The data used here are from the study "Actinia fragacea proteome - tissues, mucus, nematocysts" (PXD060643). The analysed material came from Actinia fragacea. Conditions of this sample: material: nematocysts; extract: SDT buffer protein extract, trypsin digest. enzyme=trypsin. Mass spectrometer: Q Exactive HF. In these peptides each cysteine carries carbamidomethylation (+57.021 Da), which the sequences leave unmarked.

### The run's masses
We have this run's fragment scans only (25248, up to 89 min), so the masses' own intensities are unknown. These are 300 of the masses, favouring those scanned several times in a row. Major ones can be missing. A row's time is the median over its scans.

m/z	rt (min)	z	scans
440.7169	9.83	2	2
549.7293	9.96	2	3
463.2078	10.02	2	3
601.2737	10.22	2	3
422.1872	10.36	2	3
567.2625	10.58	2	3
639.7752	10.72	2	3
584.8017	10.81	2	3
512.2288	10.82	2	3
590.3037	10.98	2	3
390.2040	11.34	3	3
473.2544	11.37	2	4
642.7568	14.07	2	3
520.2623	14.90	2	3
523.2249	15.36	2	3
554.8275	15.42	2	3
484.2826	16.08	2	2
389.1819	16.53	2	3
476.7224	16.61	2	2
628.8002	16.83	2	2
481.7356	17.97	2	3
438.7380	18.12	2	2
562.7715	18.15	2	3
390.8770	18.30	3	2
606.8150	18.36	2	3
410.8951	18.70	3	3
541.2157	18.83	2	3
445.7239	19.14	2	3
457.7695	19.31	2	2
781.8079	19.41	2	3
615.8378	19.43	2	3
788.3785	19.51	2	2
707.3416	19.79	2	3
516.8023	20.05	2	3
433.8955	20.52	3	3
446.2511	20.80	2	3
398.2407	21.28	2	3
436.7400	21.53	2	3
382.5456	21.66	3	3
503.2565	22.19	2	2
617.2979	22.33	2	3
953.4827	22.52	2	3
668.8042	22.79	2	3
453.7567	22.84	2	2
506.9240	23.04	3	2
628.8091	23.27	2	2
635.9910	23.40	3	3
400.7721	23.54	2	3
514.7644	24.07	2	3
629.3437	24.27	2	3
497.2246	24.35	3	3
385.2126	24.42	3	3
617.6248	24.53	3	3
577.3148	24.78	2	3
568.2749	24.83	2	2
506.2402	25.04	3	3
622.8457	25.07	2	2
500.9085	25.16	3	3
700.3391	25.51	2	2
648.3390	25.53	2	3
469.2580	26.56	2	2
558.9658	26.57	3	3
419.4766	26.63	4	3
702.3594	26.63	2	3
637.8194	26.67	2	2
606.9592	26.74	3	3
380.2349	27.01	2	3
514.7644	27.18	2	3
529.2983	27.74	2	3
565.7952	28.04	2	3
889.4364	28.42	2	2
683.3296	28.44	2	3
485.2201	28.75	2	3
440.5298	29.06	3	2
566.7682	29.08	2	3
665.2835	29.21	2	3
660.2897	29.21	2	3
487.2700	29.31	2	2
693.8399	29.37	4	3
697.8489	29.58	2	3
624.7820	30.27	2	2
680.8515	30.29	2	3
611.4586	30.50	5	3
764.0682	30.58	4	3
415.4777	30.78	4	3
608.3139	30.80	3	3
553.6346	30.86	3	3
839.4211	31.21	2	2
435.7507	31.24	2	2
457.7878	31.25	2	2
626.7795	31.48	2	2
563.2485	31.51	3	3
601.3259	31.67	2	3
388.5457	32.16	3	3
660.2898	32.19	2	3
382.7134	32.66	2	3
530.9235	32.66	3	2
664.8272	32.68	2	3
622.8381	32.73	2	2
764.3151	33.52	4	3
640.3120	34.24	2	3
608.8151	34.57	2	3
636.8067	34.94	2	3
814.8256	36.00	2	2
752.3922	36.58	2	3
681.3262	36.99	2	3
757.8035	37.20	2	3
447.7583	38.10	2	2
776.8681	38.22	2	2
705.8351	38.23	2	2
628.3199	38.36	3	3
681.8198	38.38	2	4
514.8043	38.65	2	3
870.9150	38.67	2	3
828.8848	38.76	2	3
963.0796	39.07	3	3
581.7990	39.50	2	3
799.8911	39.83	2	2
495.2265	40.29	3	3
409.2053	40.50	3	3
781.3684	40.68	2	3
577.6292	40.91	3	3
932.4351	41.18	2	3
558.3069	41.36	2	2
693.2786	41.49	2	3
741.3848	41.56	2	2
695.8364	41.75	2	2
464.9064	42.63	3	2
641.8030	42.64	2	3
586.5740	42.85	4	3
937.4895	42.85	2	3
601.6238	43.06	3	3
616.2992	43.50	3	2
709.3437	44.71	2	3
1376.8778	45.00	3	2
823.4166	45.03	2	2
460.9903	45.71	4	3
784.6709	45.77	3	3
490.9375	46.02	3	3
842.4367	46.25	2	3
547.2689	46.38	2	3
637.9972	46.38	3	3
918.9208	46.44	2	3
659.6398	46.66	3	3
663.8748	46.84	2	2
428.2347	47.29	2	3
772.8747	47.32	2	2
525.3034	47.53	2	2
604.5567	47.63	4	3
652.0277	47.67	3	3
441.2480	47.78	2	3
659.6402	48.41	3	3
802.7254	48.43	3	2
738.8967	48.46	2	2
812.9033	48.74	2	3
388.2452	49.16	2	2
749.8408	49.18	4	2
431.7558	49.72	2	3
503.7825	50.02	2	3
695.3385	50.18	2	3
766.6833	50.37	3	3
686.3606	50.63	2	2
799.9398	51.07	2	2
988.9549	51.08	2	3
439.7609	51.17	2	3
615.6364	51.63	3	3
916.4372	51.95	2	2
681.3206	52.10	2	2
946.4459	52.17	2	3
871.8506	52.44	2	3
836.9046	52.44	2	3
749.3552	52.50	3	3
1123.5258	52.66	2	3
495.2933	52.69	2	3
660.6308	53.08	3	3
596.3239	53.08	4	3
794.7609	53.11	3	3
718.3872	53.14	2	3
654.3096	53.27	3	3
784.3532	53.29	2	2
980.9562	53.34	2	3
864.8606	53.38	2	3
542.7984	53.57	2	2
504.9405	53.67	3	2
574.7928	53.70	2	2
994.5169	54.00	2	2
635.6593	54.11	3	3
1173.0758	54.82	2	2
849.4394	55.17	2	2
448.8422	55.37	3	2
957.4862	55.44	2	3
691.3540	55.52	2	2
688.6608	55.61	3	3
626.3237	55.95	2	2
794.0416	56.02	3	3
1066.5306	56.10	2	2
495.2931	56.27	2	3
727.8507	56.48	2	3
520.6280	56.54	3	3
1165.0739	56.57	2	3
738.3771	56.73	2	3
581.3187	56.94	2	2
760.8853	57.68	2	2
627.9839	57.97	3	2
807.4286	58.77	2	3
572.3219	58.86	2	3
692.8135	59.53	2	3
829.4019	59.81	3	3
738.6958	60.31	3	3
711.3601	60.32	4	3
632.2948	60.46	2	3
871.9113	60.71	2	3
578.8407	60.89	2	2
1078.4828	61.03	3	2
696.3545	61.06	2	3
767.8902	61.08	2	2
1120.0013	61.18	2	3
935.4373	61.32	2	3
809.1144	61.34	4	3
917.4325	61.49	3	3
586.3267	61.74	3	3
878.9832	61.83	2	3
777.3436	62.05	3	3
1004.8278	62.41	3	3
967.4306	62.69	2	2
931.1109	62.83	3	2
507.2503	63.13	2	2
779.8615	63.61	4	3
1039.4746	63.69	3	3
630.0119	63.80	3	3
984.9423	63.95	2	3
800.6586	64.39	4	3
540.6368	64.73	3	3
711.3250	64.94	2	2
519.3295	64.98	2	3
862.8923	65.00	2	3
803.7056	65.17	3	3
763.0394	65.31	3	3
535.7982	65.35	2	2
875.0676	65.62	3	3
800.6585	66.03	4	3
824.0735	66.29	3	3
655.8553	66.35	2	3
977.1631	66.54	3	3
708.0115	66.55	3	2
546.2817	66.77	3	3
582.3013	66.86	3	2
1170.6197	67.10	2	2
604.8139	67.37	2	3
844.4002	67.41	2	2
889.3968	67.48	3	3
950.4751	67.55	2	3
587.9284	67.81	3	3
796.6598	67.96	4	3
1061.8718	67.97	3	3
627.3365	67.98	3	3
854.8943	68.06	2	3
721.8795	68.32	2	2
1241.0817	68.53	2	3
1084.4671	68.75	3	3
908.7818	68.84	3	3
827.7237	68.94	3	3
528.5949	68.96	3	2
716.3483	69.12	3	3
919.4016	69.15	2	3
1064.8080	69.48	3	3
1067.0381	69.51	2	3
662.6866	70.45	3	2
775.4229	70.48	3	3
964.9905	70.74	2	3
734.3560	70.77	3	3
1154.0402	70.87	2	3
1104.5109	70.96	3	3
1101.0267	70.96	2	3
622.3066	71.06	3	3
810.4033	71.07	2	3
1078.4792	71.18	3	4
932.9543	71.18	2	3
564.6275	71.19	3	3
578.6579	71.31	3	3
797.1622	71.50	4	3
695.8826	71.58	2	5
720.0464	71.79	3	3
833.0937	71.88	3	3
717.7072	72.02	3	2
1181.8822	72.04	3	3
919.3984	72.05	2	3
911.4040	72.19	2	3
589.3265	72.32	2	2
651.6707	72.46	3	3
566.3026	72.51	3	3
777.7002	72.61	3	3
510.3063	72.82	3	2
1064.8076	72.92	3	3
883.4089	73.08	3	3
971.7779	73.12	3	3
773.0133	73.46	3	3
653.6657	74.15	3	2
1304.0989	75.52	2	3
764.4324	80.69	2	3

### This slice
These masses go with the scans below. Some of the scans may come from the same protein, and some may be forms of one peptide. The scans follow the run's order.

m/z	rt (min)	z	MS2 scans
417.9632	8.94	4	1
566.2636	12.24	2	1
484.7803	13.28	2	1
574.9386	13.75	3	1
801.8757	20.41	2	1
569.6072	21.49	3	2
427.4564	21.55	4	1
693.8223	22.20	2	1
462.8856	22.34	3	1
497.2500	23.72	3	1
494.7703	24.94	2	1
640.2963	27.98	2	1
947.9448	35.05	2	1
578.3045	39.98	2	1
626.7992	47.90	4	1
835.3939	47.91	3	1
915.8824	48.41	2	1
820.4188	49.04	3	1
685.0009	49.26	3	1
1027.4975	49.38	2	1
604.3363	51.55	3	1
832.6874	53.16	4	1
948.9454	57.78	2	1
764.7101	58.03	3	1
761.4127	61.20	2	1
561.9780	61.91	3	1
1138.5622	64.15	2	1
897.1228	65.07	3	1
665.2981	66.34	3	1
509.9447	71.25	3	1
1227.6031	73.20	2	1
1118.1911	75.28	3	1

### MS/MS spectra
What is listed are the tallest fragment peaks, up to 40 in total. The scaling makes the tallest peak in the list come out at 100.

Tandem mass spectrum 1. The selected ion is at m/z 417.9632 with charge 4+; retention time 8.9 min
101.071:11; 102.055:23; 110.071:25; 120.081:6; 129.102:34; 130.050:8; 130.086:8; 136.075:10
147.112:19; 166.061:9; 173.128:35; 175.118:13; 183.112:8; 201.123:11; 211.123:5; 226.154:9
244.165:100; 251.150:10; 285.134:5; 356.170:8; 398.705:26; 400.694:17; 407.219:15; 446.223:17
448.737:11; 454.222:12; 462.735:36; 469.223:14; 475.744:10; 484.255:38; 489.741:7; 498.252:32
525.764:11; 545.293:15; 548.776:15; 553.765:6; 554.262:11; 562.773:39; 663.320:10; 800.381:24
Best hit: QRPREEQAEVSDPK [99%]
From: Myosin heavy chain, striated muscle-like isoform X1 (LOC116299520, A0A6P8IE54, Actinia tenebrosa)
Ions assigned:
244.165	y_2
562.773	b_9^2+
462.735	b_7^2+
129.102	y_1-H2O
498.252	b_8^2+
398.705	b_6^2+
102.055	E immonium
147.112	y_1
446.223	y_4
545.293	y_5
454.222	b_7-NH3^2+
101.071	a_1
554.262	b_9-NH3^2+
226.154	y_2-H2O
130.086	y_1-NH3
489.741	b_8-NH3^2+
553.765	b_9-H2O^2+

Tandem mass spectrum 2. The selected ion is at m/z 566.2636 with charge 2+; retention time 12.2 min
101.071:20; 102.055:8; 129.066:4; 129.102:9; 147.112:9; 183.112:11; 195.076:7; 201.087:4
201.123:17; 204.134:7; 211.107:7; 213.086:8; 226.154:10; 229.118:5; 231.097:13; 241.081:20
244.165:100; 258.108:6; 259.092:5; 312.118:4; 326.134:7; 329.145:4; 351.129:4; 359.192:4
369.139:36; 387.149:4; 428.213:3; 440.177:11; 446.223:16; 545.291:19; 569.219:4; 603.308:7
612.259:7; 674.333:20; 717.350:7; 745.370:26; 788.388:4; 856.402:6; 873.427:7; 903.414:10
Compared with scan 1, this peptide measures about 537.31 Da lighter. Shared peaks include that scan's y_1, y_2, y_4 and y_5.
Best hit: EEQAEVSDPK [99%]
From: Myosin heavy chain, striated muscle-like isoform X1 (LOC116299520, A0A6P8IE54, Actinia tenebrosa)
Ions assigned:
244.165	y_2
369.139	b_3-H2O
745.370	y_7
674.333	y_6
241.081	b_2-H2O
101.071	Q immonium
545.291	y_5
201.123	int(EV-CO)
446.223	y_4
231.097	a_2
440.177	b_4-H2O
226.154	y_2-H2O
129.102	y_1-H2O
147.112	y_1
102.055	a_1
213.086	int(DP)
211.107	int(EV-H2O)
873.427	y_8
258.108	int(EQ)
856.402	y_8-NH3
259.092	b_2
229.118	int(EV)
359.192	y_3
329.145	int(EQA)
569.219	b_5-H2O
201.087	int(AE)
387.149	b_3
428.213	y_4-H2O

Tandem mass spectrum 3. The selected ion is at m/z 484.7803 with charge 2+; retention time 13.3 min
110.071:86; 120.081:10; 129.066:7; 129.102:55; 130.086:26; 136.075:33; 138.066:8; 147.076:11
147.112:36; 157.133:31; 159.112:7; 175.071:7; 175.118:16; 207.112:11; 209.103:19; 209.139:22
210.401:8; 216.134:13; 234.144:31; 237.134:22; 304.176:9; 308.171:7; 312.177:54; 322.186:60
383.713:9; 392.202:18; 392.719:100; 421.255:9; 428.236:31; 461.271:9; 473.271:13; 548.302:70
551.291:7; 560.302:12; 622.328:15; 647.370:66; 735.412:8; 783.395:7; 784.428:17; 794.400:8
Best hit: LAHVSGGLSK [99%]
From: Myosin heavy chain, striated muscle-like isoform X1 (LOC116299520, A0A6P8IE54, Actinia tenebrosa)
Ions assigned:
392.719	y_8^2+
110.071	H immonium
548.302	y_6
647.370	y_7
322.186	b_3
129.102	y_1-H2O
147.112	y_1
234.144	y_2
157.133	a_2
428.236	y_9^2+
130.086	y_1-NH3
237.134	int(HV)
209.139	int(HV-CO)
209.103	int(AH)
784.428	y_8
622.328	b_7
216.134	y_2-H2O
461.271	y_5
304.176	b_3-H2O
383.713	y_8-H2O^2+
421.255	b_4
735.412	b_8
308.171	int(AHV)

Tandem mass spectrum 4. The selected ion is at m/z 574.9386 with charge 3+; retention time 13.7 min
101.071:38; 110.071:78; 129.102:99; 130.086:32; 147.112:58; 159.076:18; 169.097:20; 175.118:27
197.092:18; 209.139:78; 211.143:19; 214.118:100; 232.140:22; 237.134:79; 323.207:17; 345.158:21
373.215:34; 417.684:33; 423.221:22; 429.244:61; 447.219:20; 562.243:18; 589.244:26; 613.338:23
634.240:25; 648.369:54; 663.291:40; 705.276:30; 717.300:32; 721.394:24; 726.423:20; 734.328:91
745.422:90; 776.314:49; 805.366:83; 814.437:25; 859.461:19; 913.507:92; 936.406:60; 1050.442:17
Best hit: KDDTEQM[Oxidation]NPPKFEK [99%]
From: Myosin heavy chain, striated muscle-like isoform X1 (LOC116299520, A0A6P8IE54, Actinia tenebrosa)
Ions assigned:
129.102	y_1-H2O
745.422	y_6
147.112	y_1
648.369	y_5
101.071	Q immonium
373.215	y_6^2+
130.086	y_1-NH3
717.300	b_6
589.244	b_5
423.221	y_3
859.461	y_7
323.207	int(PPK)

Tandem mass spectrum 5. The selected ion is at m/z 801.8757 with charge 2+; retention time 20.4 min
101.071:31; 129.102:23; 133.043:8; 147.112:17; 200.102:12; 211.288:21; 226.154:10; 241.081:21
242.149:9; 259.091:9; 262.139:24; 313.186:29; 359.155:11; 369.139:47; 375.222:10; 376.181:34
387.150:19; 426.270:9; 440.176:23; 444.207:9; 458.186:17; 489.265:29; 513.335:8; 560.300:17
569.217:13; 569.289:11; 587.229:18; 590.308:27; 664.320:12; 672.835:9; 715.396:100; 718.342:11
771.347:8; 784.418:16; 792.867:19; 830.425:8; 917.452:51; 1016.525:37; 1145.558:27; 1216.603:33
Compared with scan 2, the neutral mass is about 471.22 Da heavier. Recurring here: that scan's b_2, b_3 and y_1. Moved by the same mass: scan 2's y_2 to 715.396 (y_6 here), y_3 to 830.425 (y_7 here), y_4 to 917.452 (y_8 here), y_5 to 1016.525 (y_9 here), y_6 to 1145.558 (y_10 here).
Best hit: EEQAEVSDPKDLDK [99%]
From: Myosin heavy chain, striated muscle-like isoform X1 (LOC116299520, A0A6P8IE54, Actinia tenebrosa)
Ions assigned:
715.396	y_6
917.452	y_8
369.139	b_3-H2O
1016.525	y_9
1216.603	y_11
101.071	Q immonium
1145.558	y_10
262.139	y_2
440.176	b_4-H2O
129.102	y_1-H2O
241.081	b_2-H2O
387.150	b_3
792.867	p-H2O^2+
587.229	b_5
458.186	b_4
147.112	y_1
569.217	b_5-H2O
200.102	int(QA)
664.320	y_12-NH3^2+
569.289	int(PKDLD)
359.155	a_3
375.222	y_3
226.154	int(PK)
672.835	y_12^2+
259.091	b_2
830.425	y_7

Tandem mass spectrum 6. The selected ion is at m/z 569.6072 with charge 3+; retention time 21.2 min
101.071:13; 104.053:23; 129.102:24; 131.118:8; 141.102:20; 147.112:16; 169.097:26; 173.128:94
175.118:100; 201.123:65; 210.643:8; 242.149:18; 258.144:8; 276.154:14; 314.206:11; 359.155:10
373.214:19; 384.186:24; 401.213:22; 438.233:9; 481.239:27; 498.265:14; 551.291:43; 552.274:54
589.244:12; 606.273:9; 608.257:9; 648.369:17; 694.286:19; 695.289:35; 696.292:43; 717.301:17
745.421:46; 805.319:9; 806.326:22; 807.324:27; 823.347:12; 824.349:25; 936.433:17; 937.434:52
Against scan 4, this peptide measures about 15.99 Da lighter. Recurring here: scan 4's b_5, b_6, y_1, y_5, y_6 and y_6^2+.
Best hit: KDDTEQMNPPKFEK [99%]
From: Myosin heavy chain, striated muscle-like isoform X1 (LOC116299520, A0A6P8IE54, Actinia tenebrosa)
Ions assigned:
745.421	y_6
129.102	y_1-H2O
104.053	M immonium
373.214	y_6^2+
717.301	b_6
648.369	y_5
147.112	y_1
276.154	y_2
101.071	Q immonium
589.244	b_5
359.155	b_3
258.144	y_2-H2O

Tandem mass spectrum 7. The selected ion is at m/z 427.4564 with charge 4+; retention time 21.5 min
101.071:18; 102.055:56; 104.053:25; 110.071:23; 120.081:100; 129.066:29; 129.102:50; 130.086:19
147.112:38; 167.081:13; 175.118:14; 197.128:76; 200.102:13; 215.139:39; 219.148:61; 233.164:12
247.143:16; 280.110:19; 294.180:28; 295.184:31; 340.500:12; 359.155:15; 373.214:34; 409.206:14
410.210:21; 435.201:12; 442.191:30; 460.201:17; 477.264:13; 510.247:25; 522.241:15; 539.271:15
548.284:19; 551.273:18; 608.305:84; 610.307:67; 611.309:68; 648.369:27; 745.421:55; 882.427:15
The same neutral mass as scan 6, in a different charge state and at about the same time. Recurring here: scan 6's b_3, y_1, y_5, y_6 and y_6^2+.
Best hit: KDDTEQMNPPKFEK [90%]
From: Myosin heavy chain, striated muscle-like isoform X1 (LOC116299520, A0A6P8IE54, Actinia tenebrosa)
Ions assigned:
120.081	F immonium
102.055	E immonium
745.421	y_6
129.102	y_1-H2O
147.112	y_1
373.214	y_6^2+
442.191	b_4-H2O
648.369	y_5
104.053	M immonium
130.086	y_1-NH3
551.273	y_9-NH3^2+
101.071	Q immonium
460.201	b_4
359.155	b_3

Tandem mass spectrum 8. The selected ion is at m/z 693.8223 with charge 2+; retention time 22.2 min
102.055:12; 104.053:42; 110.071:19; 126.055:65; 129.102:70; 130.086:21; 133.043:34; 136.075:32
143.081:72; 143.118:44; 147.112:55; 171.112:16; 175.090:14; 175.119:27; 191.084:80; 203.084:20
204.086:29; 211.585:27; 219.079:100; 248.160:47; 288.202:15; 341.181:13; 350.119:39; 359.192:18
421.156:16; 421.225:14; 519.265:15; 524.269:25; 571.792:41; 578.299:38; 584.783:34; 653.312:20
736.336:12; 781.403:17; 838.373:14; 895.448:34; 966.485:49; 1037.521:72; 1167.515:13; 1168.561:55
Best hit: AMMSANKEFETK [99%]
From: Myosin heavy chain, striated muscle-like isoform X1 (LOC116299520, A0A6P8IE54, Actinia tenebrosa)
Ions assigned:
129.102	y_1-H2O
147.112	y_1
966.485	y_8
248.160	y_2
104.053	M immonium
350.119	int(MMS)
895.448	y_7
524.269	y_4
130.086	y_1-NH3
203.084	b_2
653.312	y_5
359.192	y_3-H2O
781.403	y_6
421.156	b_4
175.090	a_2
102.055	E immonium

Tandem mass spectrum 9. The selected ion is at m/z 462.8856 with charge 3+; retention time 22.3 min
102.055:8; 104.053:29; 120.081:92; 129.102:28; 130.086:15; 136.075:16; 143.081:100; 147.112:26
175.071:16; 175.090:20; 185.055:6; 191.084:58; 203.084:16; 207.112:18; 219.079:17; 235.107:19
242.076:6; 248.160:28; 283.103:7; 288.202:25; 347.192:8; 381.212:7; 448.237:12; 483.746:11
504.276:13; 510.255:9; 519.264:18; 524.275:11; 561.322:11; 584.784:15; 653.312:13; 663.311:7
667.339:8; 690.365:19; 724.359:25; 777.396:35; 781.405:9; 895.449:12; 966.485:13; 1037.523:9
Same neutral mass as scan 8, in a different charge state and at about the same time. Recurring here: that scan's b_2, y_1, y_2, y_4, y_5, y_6, y_7 and y_8.
Best hit: AMMSANKEFETK [99%]
From: Myosin heavy chain, striated muscle-like isoform X1 (LOC116299520, A0A6P8IE54, Actinia tenebrosa)
Ions assigned:
120.081	F immonium
104.053	M immonium
129.102	y_1-H2O
248.160	y_2
147.112	y_1
175.090	a_2
203.084	b_2
130.086	y_1-NH3
966.485	y_8
653.312	y_5
895.449	y_7
524.275	y_4
483.746	y_8^2+
781.405	y_6
102.055	E immonium

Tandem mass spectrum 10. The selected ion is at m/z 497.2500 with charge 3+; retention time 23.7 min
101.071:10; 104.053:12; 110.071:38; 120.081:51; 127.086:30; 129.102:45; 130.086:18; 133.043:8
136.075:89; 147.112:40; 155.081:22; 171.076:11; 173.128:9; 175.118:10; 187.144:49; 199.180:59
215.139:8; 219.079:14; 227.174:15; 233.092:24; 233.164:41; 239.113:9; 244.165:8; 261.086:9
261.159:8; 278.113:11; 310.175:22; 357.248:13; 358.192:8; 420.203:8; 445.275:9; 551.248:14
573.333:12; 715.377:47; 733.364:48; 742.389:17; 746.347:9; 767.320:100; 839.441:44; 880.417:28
Best hit: TLTHEHITMDYK picked at isotope +1 [30%]
From: Phosphotriesterase-related protein-like (LOC116288814, A0A6P8H7Q8, Actinia tenebrosa), if the peptide is right
Ions assigned:
136.075	Y immonium
187.144	a_2
129.102	y_1-H2O
147.112	y_1
110.071	H immonium
310.175	y_2
130.086	y_1-NH3
104.053	M immonium
215.139	b_2

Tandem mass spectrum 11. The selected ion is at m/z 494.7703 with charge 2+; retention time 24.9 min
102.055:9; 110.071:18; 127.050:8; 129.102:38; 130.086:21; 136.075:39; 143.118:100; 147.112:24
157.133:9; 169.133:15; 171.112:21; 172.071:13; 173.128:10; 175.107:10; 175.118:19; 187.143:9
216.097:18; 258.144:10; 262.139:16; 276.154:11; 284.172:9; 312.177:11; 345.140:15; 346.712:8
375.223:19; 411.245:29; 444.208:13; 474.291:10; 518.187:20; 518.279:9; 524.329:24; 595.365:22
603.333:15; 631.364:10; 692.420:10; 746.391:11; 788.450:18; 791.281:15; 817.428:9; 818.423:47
Best hit: GISQEVIDK [98%]
From: Phosphotriesterase-related protein-like (LOC116288814, A0A6P8H7Q8, Actinia tenebrosa)
Ions assigned:
143.118	a_2
818.423	y_7
129.102	y_1-H2O
147.112	y_1
130.086	y_1-NH3
171.112	b_2
375.223	y_3
262.139	y_2
345.140	int(SQE)
603.333	y_5
444.208	int(SQEV)
258.144	b_3
474.291	y_4
102.055	E immonium
Probably mixed in: GNADLLEEK (2+, m/z 494.75): b_2 172.071, y_2 276.154, y_4 518.279, y_5 631.364, y_6 746.391, y_7 817.428

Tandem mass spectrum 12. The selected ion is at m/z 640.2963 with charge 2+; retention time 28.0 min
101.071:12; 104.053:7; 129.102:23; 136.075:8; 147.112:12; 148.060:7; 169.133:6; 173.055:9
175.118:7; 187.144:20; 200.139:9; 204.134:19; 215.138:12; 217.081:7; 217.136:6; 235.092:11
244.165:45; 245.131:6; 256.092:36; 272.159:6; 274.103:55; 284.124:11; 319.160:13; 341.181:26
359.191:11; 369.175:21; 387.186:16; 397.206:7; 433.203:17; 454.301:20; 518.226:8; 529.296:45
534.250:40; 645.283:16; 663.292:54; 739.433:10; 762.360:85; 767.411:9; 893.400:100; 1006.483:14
Best hit: GDTLMVETNDGK [99%]
From: Myosin heavy chain, striated muscle-like isoform X1 (LOC116299520, A0A6P8IE54, Actinia tenebrosa)
Ions assigned:
893.400	y_8
762.360	y_7
274.103	b_3
663.292	y_6
534.250	y_5
256.092	b_3-H2O
129.102	y_1-H2O
369.175	b_4-H2O
187.144	int(TL-CO)
204.134	y_2
433.203	y_4
645.283	y_6-H2O
387.186	b_4
1006.483	y_9
319.160	y_3
215.138	int(TL)
147.112	y_1
359.191	a_4
173.055	b_2
518.226	b_5
104.053	M immonium
217.081	int(DT)
217.136	int(LM-CO)
245.131	int(LM)

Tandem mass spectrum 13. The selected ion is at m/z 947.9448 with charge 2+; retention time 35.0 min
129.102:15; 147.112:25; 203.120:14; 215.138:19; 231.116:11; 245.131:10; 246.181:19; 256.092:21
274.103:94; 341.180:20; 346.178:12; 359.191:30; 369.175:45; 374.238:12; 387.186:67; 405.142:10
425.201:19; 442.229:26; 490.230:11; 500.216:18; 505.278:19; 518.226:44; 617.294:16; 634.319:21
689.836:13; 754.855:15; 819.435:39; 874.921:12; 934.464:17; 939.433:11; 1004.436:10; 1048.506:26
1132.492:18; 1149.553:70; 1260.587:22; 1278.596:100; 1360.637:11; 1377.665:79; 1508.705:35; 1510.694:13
Compared with scan 12, this peptide measures about 615.30 Da heavier. The peaks in common include that scan's b_3, b_4, b_5 and y_1. Shifted by that mass: that scan's y_2 to 819.435 (y_7 here), y_3 to 934.464 (y_8 here), y_4 to 1048.506 (y_9 here), y_5 to 1149.553 (y_10 here), y_6 to 1278.596 (y_11 here).
Best hit: GDTLMVETNDGKEMQVK [99%]
From: Myosin heavy chain, striated muscle-like isoform X1 (LOC116299520, A0A6P8IE54, Actinia tenebrosa)
Ions assigned:
1278.596	y_11
274.103	b_3
1377.665	y_12
1149.553	y_10
387.186	b_4
369.175	b_4-H2O
518.226	b_5
819.435	y_7
1508.705	y_13
359.191	a_4
1048.506	y_9
147.112	y_1
1260.587	y_11-H2O
634.319	y_5
256.092	b_3-H2O
215.138	int(TL)
505.278	y_4
246.181	y_2
500.216	b_5-H2O
934.464	y_8
617.294	b_6
754.855	y_13^2+
129.102	y_1-H2O
203.120	int(MV-CO)
346.178	int(TLM)
374.238	y_3
231.116	int(MV)
939.433	p-NH3^2+
490.230	a_5
1360.637	y_12-NH3
245.131	int(LM)

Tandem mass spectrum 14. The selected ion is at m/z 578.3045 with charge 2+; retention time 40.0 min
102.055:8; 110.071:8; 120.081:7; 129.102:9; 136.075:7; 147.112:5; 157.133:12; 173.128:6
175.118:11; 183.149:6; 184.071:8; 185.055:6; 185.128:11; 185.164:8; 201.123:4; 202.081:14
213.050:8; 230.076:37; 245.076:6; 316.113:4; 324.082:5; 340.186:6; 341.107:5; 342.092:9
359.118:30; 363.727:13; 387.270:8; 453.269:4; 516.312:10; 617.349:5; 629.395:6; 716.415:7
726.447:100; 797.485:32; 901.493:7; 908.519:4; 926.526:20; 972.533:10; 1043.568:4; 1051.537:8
Best hit: NDEAPIEIVR [99%]
From: Phosphotriesterase-related protein-like (LOC116288814, A0A6P8H7Q8, Actinia tenebrosa)
Ions assigned:
726.447	y_6
230.076	b_2
797.485	y_7
359.118	b_3
926.526	y_8
202.081	a_2
363.727	y_6^2+
175.118	y_1
516.312	y_4
342.092	b_3-NH3
102.055	E immonium
213.050	b_2-NH3
387.270	y_3
245.076	int(DE)
629.395	y_5
340.186	int(PIE)
341.107	b_3-H2O
908.519	y_8-H2O
453.269	int(PIEI)
316.113	int(DEA)

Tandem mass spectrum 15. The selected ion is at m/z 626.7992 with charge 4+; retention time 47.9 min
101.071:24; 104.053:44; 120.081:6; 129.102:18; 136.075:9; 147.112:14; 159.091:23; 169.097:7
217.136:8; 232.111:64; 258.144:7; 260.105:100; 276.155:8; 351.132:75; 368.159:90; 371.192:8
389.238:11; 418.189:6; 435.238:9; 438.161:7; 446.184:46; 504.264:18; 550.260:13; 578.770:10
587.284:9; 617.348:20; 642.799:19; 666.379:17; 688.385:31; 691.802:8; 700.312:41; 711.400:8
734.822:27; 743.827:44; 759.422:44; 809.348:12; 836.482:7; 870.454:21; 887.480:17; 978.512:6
Best hit: KPERDEWGTGQDSMQAALDLEK [99%]
From: Ferritin (LOC116295310, A0A6P8I236, Actinia tenebrosa)
Ions assigned:
260.105	int(MQ)
232.111	int(MQ-CO)
759.422	y_7
743.827	b_13^2+
104.053	M immonium
700.312	b_12^2+
688.385	y_6
734.822	b_13-H2O^2+
101.071	Q immonium
159.091	W immonium
870.454	y_8-NH3
617.348	y_5
642.799	b_11^2+
129.102	y_1-H2O
504.264	y_4
887.480	y_8
147.112	y_1
550.260	b_9^2+
809.348	b_14^2+
389.238	y_3
578.770	b_10^2+
435.238	y_8-H2O^2+
691.802	b_12-NH3^2+
276.155	y_2
371.192	int(AALD)
258.144	y_2-H2O
169.097	b_3-H2O^2+

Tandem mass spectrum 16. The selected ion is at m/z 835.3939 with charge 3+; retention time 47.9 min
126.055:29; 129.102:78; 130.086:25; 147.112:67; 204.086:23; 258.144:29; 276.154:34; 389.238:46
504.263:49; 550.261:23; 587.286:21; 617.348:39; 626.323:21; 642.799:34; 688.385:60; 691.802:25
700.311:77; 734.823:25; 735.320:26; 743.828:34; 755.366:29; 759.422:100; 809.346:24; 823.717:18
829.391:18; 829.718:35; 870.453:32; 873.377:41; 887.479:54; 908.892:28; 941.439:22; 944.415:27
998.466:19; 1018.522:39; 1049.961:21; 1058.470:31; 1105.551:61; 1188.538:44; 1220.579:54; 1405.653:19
Same neutral mass as scan 15, at another charge and at about the same time. Recurring here: scan 15's y_1, y_2, y_3, y_4, y_5, y_6, y_7 and y_8.
Best hit: KPERDEWGTGQDSMQAALDLEK [99%]
From: Ferritin (LOC116295310, A0A6P8I236, Actinia tenebrosa)
Ions assigned:
759.422	y_7
129.102	y_1-H2O
700.311	b_12^2+
147.112	y_1
1105.551	y_10
688.385	y_6
1220.579	y_11
887.479	y_8
504.263	y_4
389.238	y_3
1188.538	y_21^2+
873.377	b_15^2+
617.348	y_5
1018.522	y_9
829.718	p-NH3^3+
276.154	y_2
642.799	b_11^2+
743.828	b_13^2+
870.453	y_8-NH3
1058.470	b_19^2+
755.366	b_6
258.144	y_2-H2O
908.892	b_16^2+
944.415	b_17^2+
735.320	b_13-NH3^2+
130.086	y_1-NH3
734.823	b_13-H2O^2+
691.802	b_12-NH3^2+
809.346	b_14^2+
550.261	b_9^2+
941.439	b_7
1049.961	b_19-NH3^2+
626.323	b_5
998.466	b_8
1405.653	y_13
829.391	p-H2O^3+

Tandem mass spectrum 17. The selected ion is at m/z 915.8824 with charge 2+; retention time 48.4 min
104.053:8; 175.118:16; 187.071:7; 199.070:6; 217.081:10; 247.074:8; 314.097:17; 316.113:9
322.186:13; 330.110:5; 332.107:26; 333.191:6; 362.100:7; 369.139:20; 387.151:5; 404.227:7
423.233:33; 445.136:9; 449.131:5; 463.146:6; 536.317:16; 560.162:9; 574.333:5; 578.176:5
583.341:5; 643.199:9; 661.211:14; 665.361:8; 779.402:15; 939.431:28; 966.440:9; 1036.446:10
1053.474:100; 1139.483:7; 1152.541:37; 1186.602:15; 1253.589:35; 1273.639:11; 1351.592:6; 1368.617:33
Best hit: ESDMDTVNCNEITFR [99%]
From: Phosphotriesterase-related protein-like (LOC116288814, A0A6P8H7Q8, Actinia tenebrosa)
Ions assigned:
1053.474	y_8
1152.541	y_9
1253.589	y_10
1368.617	y_11
423.233	y_3
939.431	y_7
332.107	b_3
314.097	b_3-H2O
536.317	y_4
175.118	y_1
779.402	y_6
661.211	b_6-H2O
322.186	y_2
217.081	b_2
1036.446	y_8-NH3
445.136	b_4-H2O
560.162	b_5-H2O
247.074	int(DM)
104.053	M immonium
665.361	y_5
362.100	int(DMD)
463.146	b_4
1351.592	y_11-NH3
199.070	b_2-H2O
449.131	int(SDMD)
578.176	b_5

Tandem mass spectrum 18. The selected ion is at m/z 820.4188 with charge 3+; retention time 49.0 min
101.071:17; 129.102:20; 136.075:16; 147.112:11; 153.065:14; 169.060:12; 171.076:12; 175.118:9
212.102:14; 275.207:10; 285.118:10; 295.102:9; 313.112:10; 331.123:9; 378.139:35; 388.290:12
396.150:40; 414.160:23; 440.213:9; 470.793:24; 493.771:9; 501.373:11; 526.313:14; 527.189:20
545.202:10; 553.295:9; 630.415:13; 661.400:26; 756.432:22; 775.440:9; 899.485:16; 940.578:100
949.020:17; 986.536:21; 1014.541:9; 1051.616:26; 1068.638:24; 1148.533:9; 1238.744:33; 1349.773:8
Best hit: EGGSTMVDNTTQGIQPNVEILKK [99%]
From: Phosphotriesterase-related protein-like (LOC116288814, A0A6P8H7Q8, Actinia tenebrosa)
Ions assigned:
940.578	y_8
1238.744	y_11
1051.616	y_9-NH3
470.793	y_8^2+
1068.638	y_9
414.160	b_5-H2O
129.102	y_1-H2O
101.071	Q immonium
949.020	y_17^2+
899.485	y_16^2+
212.102	int(PN)
526.313	y_9-NH3^2+
630.415	y_5
169.060	b_2-H2O
388.290	y_3
147.112	y_1
501.373	y_4
275.207	y_2
313.112	b_4-H2O
545.202	b_6-H2O
440.213	int(PNVE)
553.295	int(PNVEI)
331.123	b_4
1014.541	y_18^2+
1349.773	y_12-NH3

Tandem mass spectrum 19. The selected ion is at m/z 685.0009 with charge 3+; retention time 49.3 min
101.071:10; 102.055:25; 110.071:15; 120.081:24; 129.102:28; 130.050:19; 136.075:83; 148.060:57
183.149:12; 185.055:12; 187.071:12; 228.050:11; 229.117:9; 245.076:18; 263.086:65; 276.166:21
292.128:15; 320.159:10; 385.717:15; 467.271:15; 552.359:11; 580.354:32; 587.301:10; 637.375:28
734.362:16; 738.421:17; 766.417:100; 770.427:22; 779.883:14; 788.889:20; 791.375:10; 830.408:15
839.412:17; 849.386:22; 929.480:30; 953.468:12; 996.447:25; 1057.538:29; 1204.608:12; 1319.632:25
Best hit: RVGPGLGEYQFDKETLDE [99%]
From: Ferritin (LOC116295310, A0A6P8I236, Actinia tenebrosa)
Ions assigned:
766.417	b_8
136.075	Y immonium
263.086	y_2
148.060	y_1
580.354	b_6
929.480	b_9
1057.538	b_10
637.375	b_7
102.055	E immonium
1319.632	b_12
996.447	y_8
120.081	b_2-NH3^2+
849.386	y_7
788.889	b_14^2+
130.050	y_1-H2O
245.076	y_2-H2O
738.421	a_8
839.412	b_15^2+
467.271	b_5
830.408	b_15-H2O^2+
292.128	int(YQ)
779.883	b_14-H2O^2+
1204.608	b_11
953.468	b_17^2+
187.071	int(GE)
552.359	a_6
101.071	Q immonium
229.117	int(LD)

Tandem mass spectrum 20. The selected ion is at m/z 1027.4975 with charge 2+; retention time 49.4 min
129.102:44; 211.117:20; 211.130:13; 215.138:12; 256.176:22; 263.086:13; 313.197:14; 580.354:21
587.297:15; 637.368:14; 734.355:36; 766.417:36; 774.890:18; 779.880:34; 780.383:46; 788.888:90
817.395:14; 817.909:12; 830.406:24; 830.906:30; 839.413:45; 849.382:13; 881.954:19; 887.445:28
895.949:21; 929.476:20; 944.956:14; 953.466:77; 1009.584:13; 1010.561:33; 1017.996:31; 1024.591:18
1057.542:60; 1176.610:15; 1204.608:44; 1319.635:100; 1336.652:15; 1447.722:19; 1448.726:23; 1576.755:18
Best hit: RVGPGLGEYQFDKETLDE picked at isotope +1 [99%]
From: Ferritin (LOC116295310, A0A6P8I236, Actinia tenebrosa)
Ions assigned:
1319.635	b_12
788.888	b_14^2+
953.466	b_17^2+
1057.542	b_10
780.383	b_14-NH3^2+
839.413	b_15^2+
1204.608	b_11
734.355	y_6
766.417	b_8
779.880	b_14-H2O^2+
1017.996	p-H2O^2+
830.906	b_15-NH3^2+
887.445	b_16-NH3^2+
830.406	b_15-H2O^2+
1448.726	b_13 M+1
256.176	b_2
580.354	b_6
895.949	b_16^2+
929.476	b_9
1447.722	b_13
1576.755	b_14
1176.610	a_11
944.956	b_17-NH3^2+
637.368	b_7
313.197	b_3
263.086	y_2
849.382	y_7
215.138	int(TL)

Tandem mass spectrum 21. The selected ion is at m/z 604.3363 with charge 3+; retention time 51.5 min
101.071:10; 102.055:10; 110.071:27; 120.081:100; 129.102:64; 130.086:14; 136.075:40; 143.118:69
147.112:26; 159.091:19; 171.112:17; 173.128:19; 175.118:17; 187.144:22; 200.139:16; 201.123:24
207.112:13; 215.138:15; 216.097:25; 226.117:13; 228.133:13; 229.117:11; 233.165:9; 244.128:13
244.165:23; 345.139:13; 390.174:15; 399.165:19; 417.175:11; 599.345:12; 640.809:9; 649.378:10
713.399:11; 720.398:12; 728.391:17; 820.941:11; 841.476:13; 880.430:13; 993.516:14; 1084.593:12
Relative to scan 11, the neutral mass is about 822.46 Da heavier. Recurring here: that scan's b_2 and y_1. Moved by the same mass: scan 11's y_2 to 1084.593 (y_9 here).
Best hit: GISQEVIDKIQIENPK [99%]
From: Phosphotriesterase-related protein-like (LOC116288814, A0A6P8H7Q8, Actinia tenebrosa)
Ions assigned:
143.118	a_2
129.102	y_1-H2O
147.112	y_1
244.165	y_2
728.391	y_6
171.112	b_2
130.086	y_1-NH3
244.128	y_4^2+
841.476	y_7
345.139	int(SQE)
599.345	y_10^2+
1084.593	y_9
713.399	y_12^2+
820.941	y_14^2+
101.071	Q immonium
102.055	E immonium

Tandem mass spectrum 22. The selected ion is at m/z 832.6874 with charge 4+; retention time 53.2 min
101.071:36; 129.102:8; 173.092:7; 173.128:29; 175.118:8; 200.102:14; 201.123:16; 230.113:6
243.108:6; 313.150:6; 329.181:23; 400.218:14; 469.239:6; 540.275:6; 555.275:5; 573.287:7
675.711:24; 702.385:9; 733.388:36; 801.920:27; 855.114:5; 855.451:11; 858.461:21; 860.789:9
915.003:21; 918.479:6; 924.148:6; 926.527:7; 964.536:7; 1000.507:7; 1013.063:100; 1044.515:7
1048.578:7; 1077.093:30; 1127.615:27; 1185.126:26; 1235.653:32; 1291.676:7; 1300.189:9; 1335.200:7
Best hit: SLQASATAQTDTGAPVIIHPGRNDEAPIEIVR [99%]
From: Phosphotriesterase-related protein-like (LOC116288814, A0A6P8H7Q8, Actinia tenebrosa)
Ions assigned:
1013.063	y_18^2+
733.388	y_13^2+
101.071	Q immonium
1235.653	y_23^2+
1077.093	y_20^2+
173.128	a_2
801.920	y_14^2+
1127.615	y_21^2+
1185.126	y_22^2+
675.711	y_18^3+
329.181	b_3
858.461	y_15^2+
915.003	y_16^2+
201.123	b_2
200.102	int(QA)
400.218	b_4
175.118	y_1
926.527	y_8
1335.200	y_25^2+
173.092	int(AT)
1048.578	y_19^2+
964.536	y_17^2+
924.148	y_26^3+
469.239	b_5-H2O
540.275	b_6-H2O
230.113	int(QT)

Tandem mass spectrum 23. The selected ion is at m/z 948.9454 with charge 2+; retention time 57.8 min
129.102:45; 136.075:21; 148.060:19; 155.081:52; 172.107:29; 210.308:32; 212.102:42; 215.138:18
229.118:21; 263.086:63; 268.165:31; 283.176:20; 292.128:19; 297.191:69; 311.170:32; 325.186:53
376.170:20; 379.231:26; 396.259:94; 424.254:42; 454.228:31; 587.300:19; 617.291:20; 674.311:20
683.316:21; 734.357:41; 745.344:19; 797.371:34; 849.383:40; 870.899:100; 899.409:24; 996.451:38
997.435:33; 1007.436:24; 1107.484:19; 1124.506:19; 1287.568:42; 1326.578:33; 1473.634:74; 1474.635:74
Relative to scan 19, the neutral mass is about 156.10 Da lighter. Shared peaks include that scan's y_1, y_2, y_7 and y_8. Shifted by that mass: scan 19's b_5 to 311.170 (b_4 here), b_6 to 424.254 (b_5 here).
Best hit: VGPGLGEYQFDKETLDE [99%]
From: Ferritin (LOC116295310, A0A6P8I236, Actinia tenebrosa)
Ions assigned:
870.899	y_15^2+
396.259	a_5
1474.635	y_12 M+1
1473.634	y_12
263.086	y_2
325.186	int(GPGL)
155.081	int(GP)
129.102	a_2
212.102	int(GPG)
424.254	b_5
1287.568	y_10
734.357	y_6
849.383	y_7
996.451	y_8
311.170	b_4
268.165	int(PGL)
454.228	int(PGLGE)
899.409	y_16^2+
229.118	int(LD)
136.075	Y immonium
617.291	int(PGLGEY)
376.170	y_3
283.176	a_4
1107.484	y_9-NH3
148.060	y_1
1124.506	y_9
292.128	int(YQ)
215.138	int(TL)

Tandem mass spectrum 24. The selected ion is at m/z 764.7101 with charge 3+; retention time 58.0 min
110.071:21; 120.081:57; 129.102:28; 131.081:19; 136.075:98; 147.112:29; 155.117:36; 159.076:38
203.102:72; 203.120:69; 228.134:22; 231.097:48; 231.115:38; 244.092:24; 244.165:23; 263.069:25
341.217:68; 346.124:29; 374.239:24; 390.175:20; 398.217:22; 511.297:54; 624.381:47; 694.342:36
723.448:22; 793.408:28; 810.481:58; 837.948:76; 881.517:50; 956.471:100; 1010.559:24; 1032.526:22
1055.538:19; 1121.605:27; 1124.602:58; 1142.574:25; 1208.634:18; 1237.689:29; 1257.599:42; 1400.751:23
Best hit: TEDM[Oxidation]ANLTYLNEASVIHNLK [99%]
From: Myosin heavy chain, striated muscle-like isoform X1 (LOC116299520, A0A6P8IE54, Actinia tenebrosa)
Ions assigned:
136.075	Y immonium
203.102	a_2
810.481	y_7
1124.602	y_10
511.297	y_4
881.517	y_8
231.097	b_2
624.381	y_5
159.076	int(AS)
346.124	b_3
1237.689	y_11
147.112	y_1
129.102	y_1-H2O
263.069	int(DM[Oxidation])
374.239	y_3
1010.559	y_9
244.092	int(NE)
1400.751	y_12
723.448	y_6
228.134	int(NL)
110.071	H immonium
131.081	int(AS-CO)

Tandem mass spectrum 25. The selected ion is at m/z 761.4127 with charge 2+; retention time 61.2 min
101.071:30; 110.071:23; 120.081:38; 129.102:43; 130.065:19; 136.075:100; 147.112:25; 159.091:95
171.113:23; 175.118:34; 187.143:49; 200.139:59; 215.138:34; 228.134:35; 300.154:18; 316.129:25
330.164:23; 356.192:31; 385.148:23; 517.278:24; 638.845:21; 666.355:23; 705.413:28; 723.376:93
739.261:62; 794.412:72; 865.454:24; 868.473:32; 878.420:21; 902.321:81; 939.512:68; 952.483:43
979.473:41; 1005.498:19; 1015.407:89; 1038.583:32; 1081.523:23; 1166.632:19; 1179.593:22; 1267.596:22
Best hit: NIQQVAYSISALSK [90%]
From: Myosin heavy chain, striated muscle-like isoform X1 (LOC116299520, A0A6P8IE54, Actinia tenebrosa)
Ions assigned:
136.075	Y immonium
939.512	y_9
200.139	a_2
129.102	y_1-H2O
228.134	b_2
868.473	y_8
1038.583	y_10
356.192	b_3
101.071	Q immonium
705.413	y_7
147.112	y_1
638.845	y_12-H2O^2+
1166.632	y_11
Probably mixed in: HNDDEQYIWESAAGGSFTVR (3+, m/z 761.34): y_1 175.118, y_6 666.355, y_7 723.376, b_6 739.261, y_8 794.412, y_9 865.454, b_7 902.321, y_10 952.483, b_8 1015.407, y_11 1081.523, y_12 1267.596

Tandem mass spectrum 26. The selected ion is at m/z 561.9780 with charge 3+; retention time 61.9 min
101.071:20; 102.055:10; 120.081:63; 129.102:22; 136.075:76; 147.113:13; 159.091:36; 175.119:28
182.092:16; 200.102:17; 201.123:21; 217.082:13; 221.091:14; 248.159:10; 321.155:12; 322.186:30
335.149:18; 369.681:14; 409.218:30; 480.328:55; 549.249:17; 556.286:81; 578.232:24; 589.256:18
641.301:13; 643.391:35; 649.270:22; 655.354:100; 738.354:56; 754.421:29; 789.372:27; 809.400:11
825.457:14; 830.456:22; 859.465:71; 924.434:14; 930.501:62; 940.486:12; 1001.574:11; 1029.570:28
Best hit: RLPIYTDAVVFAYR [99%]
From: Myosin heavy chain, striated muscle-like isoform X1 (LOC116299520, A0A6P8IE54, Actinia tenebrosa)
Ions assigned:
655.354	y_5
556.286	y_4
136.075	Y immonium
859.465	b_7
120.081	F immonium
930.501	b_8
480.328	b_4
643.391	b_5
409.218	y_3
754.421	y_6
1029.570	b_9
175.119	y_1
825.457	y_7
217.082	int(TD)
940.486	y_8
321.155	y_2-NH3
1001.574	a_9

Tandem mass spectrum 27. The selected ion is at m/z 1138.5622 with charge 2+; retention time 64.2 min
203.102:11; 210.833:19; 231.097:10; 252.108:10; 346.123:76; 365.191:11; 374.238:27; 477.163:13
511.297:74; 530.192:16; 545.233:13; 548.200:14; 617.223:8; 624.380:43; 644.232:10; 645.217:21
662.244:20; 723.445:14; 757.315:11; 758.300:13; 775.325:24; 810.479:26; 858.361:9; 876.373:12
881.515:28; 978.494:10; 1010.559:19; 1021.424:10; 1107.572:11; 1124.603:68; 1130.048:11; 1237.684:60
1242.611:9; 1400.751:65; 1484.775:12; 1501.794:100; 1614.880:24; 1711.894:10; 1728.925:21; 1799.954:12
Against scan 24, this peptide measures about 16.00 Da lighter. The peaks in common include scan 24's y_5, y_6, y_7, y_8, y_9, y_10, y_11 and y_12.
Best hit: TEDMANLTYLNEASVIHNLK [99%]
From: Myosin heavy chain, striated muscle-like isoform X1 (LOC116299520, A0A6P8IE54, Actinia tenebrosa)
Ions assigned:
1501.794	y_13
346.123	b_3
511.297	y_4
1124.603	y_10
1400.751	y_12
1237.684	y_11
624.380	y_5
881.515	y_8
374.238	y_3
810.479	y_7
775.325	b_7
1614.880	y_14
1728.925	y_15
645.217	b_6-NH3
662.244	b_6
1010.559	y_9
530.192	b_5-H2O
548.200	b_5
723.445	y_6
477.163	b_4
758.300	b_7-NH3
876.373	b_8
1484.775	y_13-NH3
1799.954	y_16
365.191	int(IHN)
1130.048	p-NH3^2+
1107.572	y_10-NH3
203.102	a_2
757.315	b_7-H2O
1711.894	y_15-NH3
231.097	b_2
1021.424	b_9-H2O
252.108	int(HN)
644.232	b_6-H2O
858.361	b_8-H2O

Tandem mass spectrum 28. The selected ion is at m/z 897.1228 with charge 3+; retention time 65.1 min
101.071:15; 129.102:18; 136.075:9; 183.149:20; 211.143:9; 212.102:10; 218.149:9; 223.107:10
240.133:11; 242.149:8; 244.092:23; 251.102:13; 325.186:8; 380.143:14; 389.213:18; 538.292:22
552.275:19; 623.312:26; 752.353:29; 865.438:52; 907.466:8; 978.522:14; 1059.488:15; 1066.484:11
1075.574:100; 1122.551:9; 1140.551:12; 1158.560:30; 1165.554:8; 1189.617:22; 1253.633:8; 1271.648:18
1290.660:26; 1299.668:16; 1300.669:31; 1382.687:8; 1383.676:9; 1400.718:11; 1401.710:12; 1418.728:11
Best hit: EKTGGTLEDQVIQTNPILEAYGNAK [90%]
From: Myosin heavy chain, striated muscle-like isoform X1 (LOC116299520, A0A6P8IE54, Actinia tenebrosa)
Ions assigned:
1075.574	y_10
865.438	y_8
1158.560	b_11
752.353	y_7
623.312	y_6
1290.660	y_12
244.092	int(DQ)
1189.617	y_11
538.292	y_10^2+
183.149	int(PI-CO)
552.275	y_5
129.102	y_1-H2O
1271.648	b_12
389.213	y_4
1059.488	b_10
101.071	Q immonium
978.522	y_9
1140.551	b_11-H2O
1401.710	y_13-H2O M+1
1400.718	y_13-H2O
240.133	b_2-H2O
1418.728	y_13
212.102	int(NP)
211.143	int(PI)
218.149	y_2
136.075	Y immonium
1253.633	b_12-H2O
325.186	int(NPI)
1382.687	b_13-NH3
242.149	int(IQ)

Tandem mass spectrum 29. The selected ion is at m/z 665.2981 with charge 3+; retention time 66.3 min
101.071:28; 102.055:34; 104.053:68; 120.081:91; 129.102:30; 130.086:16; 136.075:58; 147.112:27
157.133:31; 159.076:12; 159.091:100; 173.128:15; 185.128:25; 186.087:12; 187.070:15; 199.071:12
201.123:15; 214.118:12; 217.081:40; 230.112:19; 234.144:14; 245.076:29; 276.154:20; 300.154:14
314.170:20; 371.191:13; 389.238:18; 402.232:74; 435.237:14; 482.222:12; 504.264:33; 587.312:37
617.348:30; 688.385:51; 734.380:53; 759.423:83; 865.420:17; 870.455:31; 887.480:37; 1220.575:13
Relative to scan 16, this peptide measures about 510.29 Da lighter. Shared peaks include that scan's y_2, y_3, y_4, y_5, y_6, y_7, y_8 and y_11. Moved by the same mass: that scan's b_6 to 245.076 (b_2 here).
Best hit: DEWGTGQDSMQAALDLEK [99%]
From: Ferritin (LOC116295310, A0A6P8I236, Actinia tenebrosa)
Ions assigned:
159.091	W immonium
759.423	y_7
104.053	M immonium
688.385	y_6
217.081	a_2
887.480	y_8
102.055	E immonium
504.264	y_4
870.455	y_8-NH3
157.133	int(AL-CO)
129.102	y_1-H2O
617.348	y_5
245.076	b_2
101.071	Q immonium
147.112	y_1
185.128	int(AL)
276.154	y_2
389.238	y_3
130.086	y_1-NH3
435.237	y_8-H2O^2+
300.154	int(ALD)
1220.575	y_11
371.191	int(AALD)
159.076	int(GT)
186.087	int(GQ)

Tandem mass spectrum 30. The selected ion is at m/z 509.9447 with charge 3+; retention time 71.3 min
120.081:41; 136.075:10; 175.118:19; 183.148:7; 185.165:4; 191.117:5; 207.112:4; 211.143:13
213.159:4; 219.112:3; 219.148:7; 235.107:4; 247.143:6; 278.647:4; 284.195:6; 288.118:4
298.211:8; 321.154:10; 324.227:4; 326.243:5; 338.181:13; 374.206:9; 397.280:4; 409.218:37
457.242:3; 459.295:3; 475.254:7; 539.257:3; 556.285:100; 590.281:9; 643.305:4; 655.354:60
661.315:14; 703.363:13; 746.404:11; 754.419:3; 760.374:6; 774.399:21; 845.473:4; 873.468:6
Compared with scan 26, this peptide measures about 156.10 Da lighter. Shared peaks include scan 26's y_1, y_3, y_4, y_5 and y_6. Shifted by that mass: scan 26's b_4 to 324.227 (b_3 here), b_7 to 703.363 (b_6 here), b_8 to 774.399 (b_7 here), b_9 to 873.468 (b_8 here).
Best hit: LPIYTDAVVFAYR [99%]
From: Myosin heavy chain, striated muscle-like isoform X1 (LOC116299520, A0A6P8IE54, Actinia tenebrosa)
Ions assigned:
556.285	y_4
655.354	y_5
120.081	F immonium
409.218	y_3
774.399	b_7
175.118	y_1
661.315	int(PIYTDA)
703.363	b_6
211.143	b_2
338.181	y_2
746.404	a_7
136.075	Y immonium
321.154	y_2-NH3
374.206	int(PIY)
590.281	int(PIYTD)
219.148	int(VF-CO)
183.148	a_2
475.254	int(PIYT)
873.468	b_8
247.143	int(VF)
191.117	int(FA-CO)
288.118	int(TDA)
207.112	int(AY-CO)
235.107	int(AY)
278.647	y_4^2+
324.227	b_3
845.473	a_8
754.419	y_6
219.112	int(FA)
539.257	y_4-NH3

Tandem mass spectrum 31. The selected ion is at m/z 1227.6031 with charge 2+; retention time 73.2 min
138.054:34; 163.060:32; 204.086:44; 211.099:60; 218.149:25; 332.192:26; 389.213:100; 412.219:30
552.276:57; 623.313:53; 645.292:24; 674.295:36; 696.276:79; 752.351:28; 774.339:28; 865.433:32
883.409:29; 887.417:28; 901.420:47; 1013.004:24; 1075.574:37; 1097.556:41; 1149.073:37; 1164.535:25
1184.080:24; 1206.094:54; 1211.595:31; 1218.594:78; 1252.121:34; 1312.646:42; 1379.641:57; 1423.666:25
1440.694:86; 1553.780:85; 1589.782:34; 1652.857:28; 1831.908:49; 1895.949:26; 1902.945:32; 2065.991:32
Best hit: no confident match

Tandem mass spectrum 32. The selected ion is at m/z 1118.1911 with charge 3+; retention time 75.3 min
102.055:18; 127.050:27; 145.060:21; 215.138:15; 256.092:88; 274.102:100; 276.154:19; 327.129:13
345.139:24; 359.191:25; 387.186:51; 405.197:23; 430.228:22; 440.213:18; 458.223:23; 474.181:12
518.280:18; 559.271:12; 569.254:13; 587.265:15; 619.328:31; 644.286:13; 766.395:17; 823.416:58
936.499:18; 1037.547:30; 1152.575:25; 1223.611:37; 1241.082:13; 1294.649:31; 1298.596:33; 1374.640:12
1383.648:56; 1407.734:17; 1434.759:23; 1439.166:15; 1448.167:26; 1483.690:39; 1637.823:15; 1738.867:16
Best hit: GSEIAEGIDDVDEFHTTELAADTLGFTIEEK [99%]
From: Myosin heavy chain, striated muscle-like isoform X1 (LOC116299520, A0A6P8IE54, Actinia tenebrosa)
Ions assigned:
274.102	b_3
256.092	b_3-H2O
823.416	y_7
1383.648	y_25^2+
387.186	b_4
1483.690	y_27^2+
1223.611	y_11
1298.596	y_23^2+
619.328	y_5
1294.649	y_12
1037.547	y_9
127.050	b_2-H2O
1448.167	y_26^2+
359.191	a_4
1152.575	y_10
405.197	y_3
458.223	b_5
430.228	a_5
145.060	b_2
276.154	y_2
440.213	b_5-H2O
518.280	y_4
102.055	E immonium
936.499	y_8
766.395	y_6
1407.734	y_13
1738.867	y_16
1439.166	y_26-H2O^2+
587.265	b_6
215.138	int(TL)
1637.823	y_15
644.286	b_7
569.254	b_6-H2O
1241.082	y_22^2+
1374.640	y_25-H2O^2+
559.271	a_6

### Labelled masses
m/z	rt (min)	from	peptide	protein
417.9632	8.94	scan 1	QRPREEQAEVSDPK	Myosin heavy chain, striated muscle-like isoform X1 (A0A6P8IE54)
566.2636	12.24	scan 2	EEQAEVSDPK	Myosin heavy chain, striated muscle-like isoform X1 (A0A6P8IE54)
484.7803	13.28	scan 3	LAHVSGGLSK	Myosin heavy chain, striated muscle-like isoform X1 (A0A6P8IE54)
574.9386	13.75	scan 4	KDDTEQM[Oxidation]NPPKFEK	Myosin heavy chain, striated muscle-like isoform X1 (A0A6P8IE54)
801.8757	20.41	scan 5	EEQAEVSDPKDLDK	Myosin heavy chain, striated muscle-like isoform X1 (A0A6P8IE54)
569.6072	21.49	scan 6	KDDTEQMNPPKFEK	Myosin heavy chain, striated muscle-like isoform X1 (A0A6P8IE54)
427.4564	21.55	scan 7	KDDTEQMNPPKFEK	Myosin heavy chain, striated muscle-like isoform X1 (A0A6P8IE54)
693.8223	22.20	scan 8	AMMSANKEFETK	Myosin heavy chain, striated muscle-like isoform X1 (A0A6P8IE54)
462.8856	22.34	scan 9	AMMSANKEFETK	Myosin heavy chain, striated muscle-like isoform X1 (A0A6P8IE54)
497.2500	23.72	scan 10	TLTHEHITMDYK picked at isotope +1 (only a guess)	Phosphotriesterase-related protein-like (A0A6P8H7Q8), if the peptide is right
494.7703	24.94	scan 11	GISQEVIDK	Phosphotriesterase-related protein-like (A0A6P8H7Q8)
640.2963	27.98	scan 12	GDTLMVETNDGK	Myosin heavy chain, striated muscle-like isoform X1 (A0A6P8IE54)
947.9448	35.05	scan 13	GDTLMVETNDGKEMQVK	Myosin heavy chain, striated muscle-like isoform X1 (A0A6P8IE54)
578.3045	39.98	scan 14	NDEAPIEIVR	Phosphotriesterase-related protein-like (A0A6P8H7Q8)
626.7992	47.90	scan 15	KPERDEWGTGQDSMQAALDLEK	Ferritin (A0A6P8I236)
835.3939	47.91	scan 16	KPERDEWGTGQDSMQAALDLEK	Ferritin (A0A6P8I236)
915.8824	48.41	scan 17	ESDMDTVNCNEITFR	Phosphotriesterase-related protein-like (A0A6P8H7Q8)
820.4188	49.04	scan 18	EGGSTMVDNTTQGIQPNVEILKK	Phosphotriesterase-related protein-like (A0A6P8H7Q8)
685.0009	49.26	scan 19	RVGPGLGEYQFDKETLDE	Ferritin (A0A6P8I236)
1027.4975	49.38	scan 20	RVGPGLGEYQFDKETLDE picked at isotope +1	Ferritin (A0A6P8I236)
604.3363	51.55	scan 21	GISQEVIDKIQIENPK	Phosphotriesterase-related protein-like (A0A6P8H7Q8)
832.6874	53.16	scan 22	SLQASATAQTDTGAPVIIHPGRNDEAPIEIVR	Phosphotriesterase-related protein-like (A0A6P8H7Q8)
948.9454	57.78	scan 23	VGPGLGEYQFDKETLDE	Ferritin (A0A6P8I236)
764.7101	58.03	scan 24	TEDM[Oxidation]ANLTYLNEASVIHNLK	Myosin heavy chain, striated muscle-like isoform X1 (A0A6P8IE54)
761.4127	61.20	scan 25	NIQQVAYSISALSK	Myosin heavy chain, striated muscle-like isoform X1 (A0A6P8IE54)
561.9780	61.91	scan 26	RLPIYTDAVVFAYR	Myosin heavy chain, striated muscle-like isoform X1 (A0A6P8IE54)
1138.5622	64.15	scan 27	TEDMANLTYLNEASVIHNLK	Myosin heavy chain, striated muscle-like isoform X1 (A0A6P8IE54)
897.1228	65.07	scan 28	EKTGGTLEDQVIQTNPILEAYGNAK	Myosin heavy chain, striated muscle-like isoform X1 (A0A6P8IE54)
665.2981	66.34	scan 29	DEWGTGQDSMQAALDLEK	Ferritin (A0A6P8I236)
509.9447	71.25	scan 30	LPIYTDAVVFAYR	Myosin heavy chain, striated muscle-like isoform X1 (A0A6P8IE54)
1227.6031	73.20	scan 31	no label	-
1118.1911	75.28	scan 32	GSEIAEGIDDVDEFHTTELAADTLGFTIEEK	Myosin heavy chain, striated muscle-like isoform X1 (A0A6P8IE54)

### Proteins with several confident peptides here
- Scans 1, 2, 3, 4, 5, 6, 7, 8, 9, 12, 13, 24, 25, 26, 27, 28, 30 and 32: 14 peptides of Myosin heavy chain, striated muscle-like isoform X1 (LOC116299520, A0A6P8IE54, Actinia tenebrosa). These scans cover residues 18-29, 51-101, 125-138, 190-199, 206-230, 313-343, 363-380 and 413-426 of its 1948 residues.
- Scans 11, 14, 17, 18, 21 and 22: 6 peptides of Phosphotriesterase-related protein-like (LOC116288814, A0A6P8H7Q8, Actinia tenebrosa). These scans cover residues 41-55, 91-113, 184-215 and 329-344 of its 350 residues. Scan 10 may belong here too.
- Scans 15, 16, 19, 20, 23 and 29: 4 peptides of Ferritin (LOC116295310, A0A6P8I236, Actinia tenebrosa). These scans cover residues 83-104 and 153-170 of its 170 residues.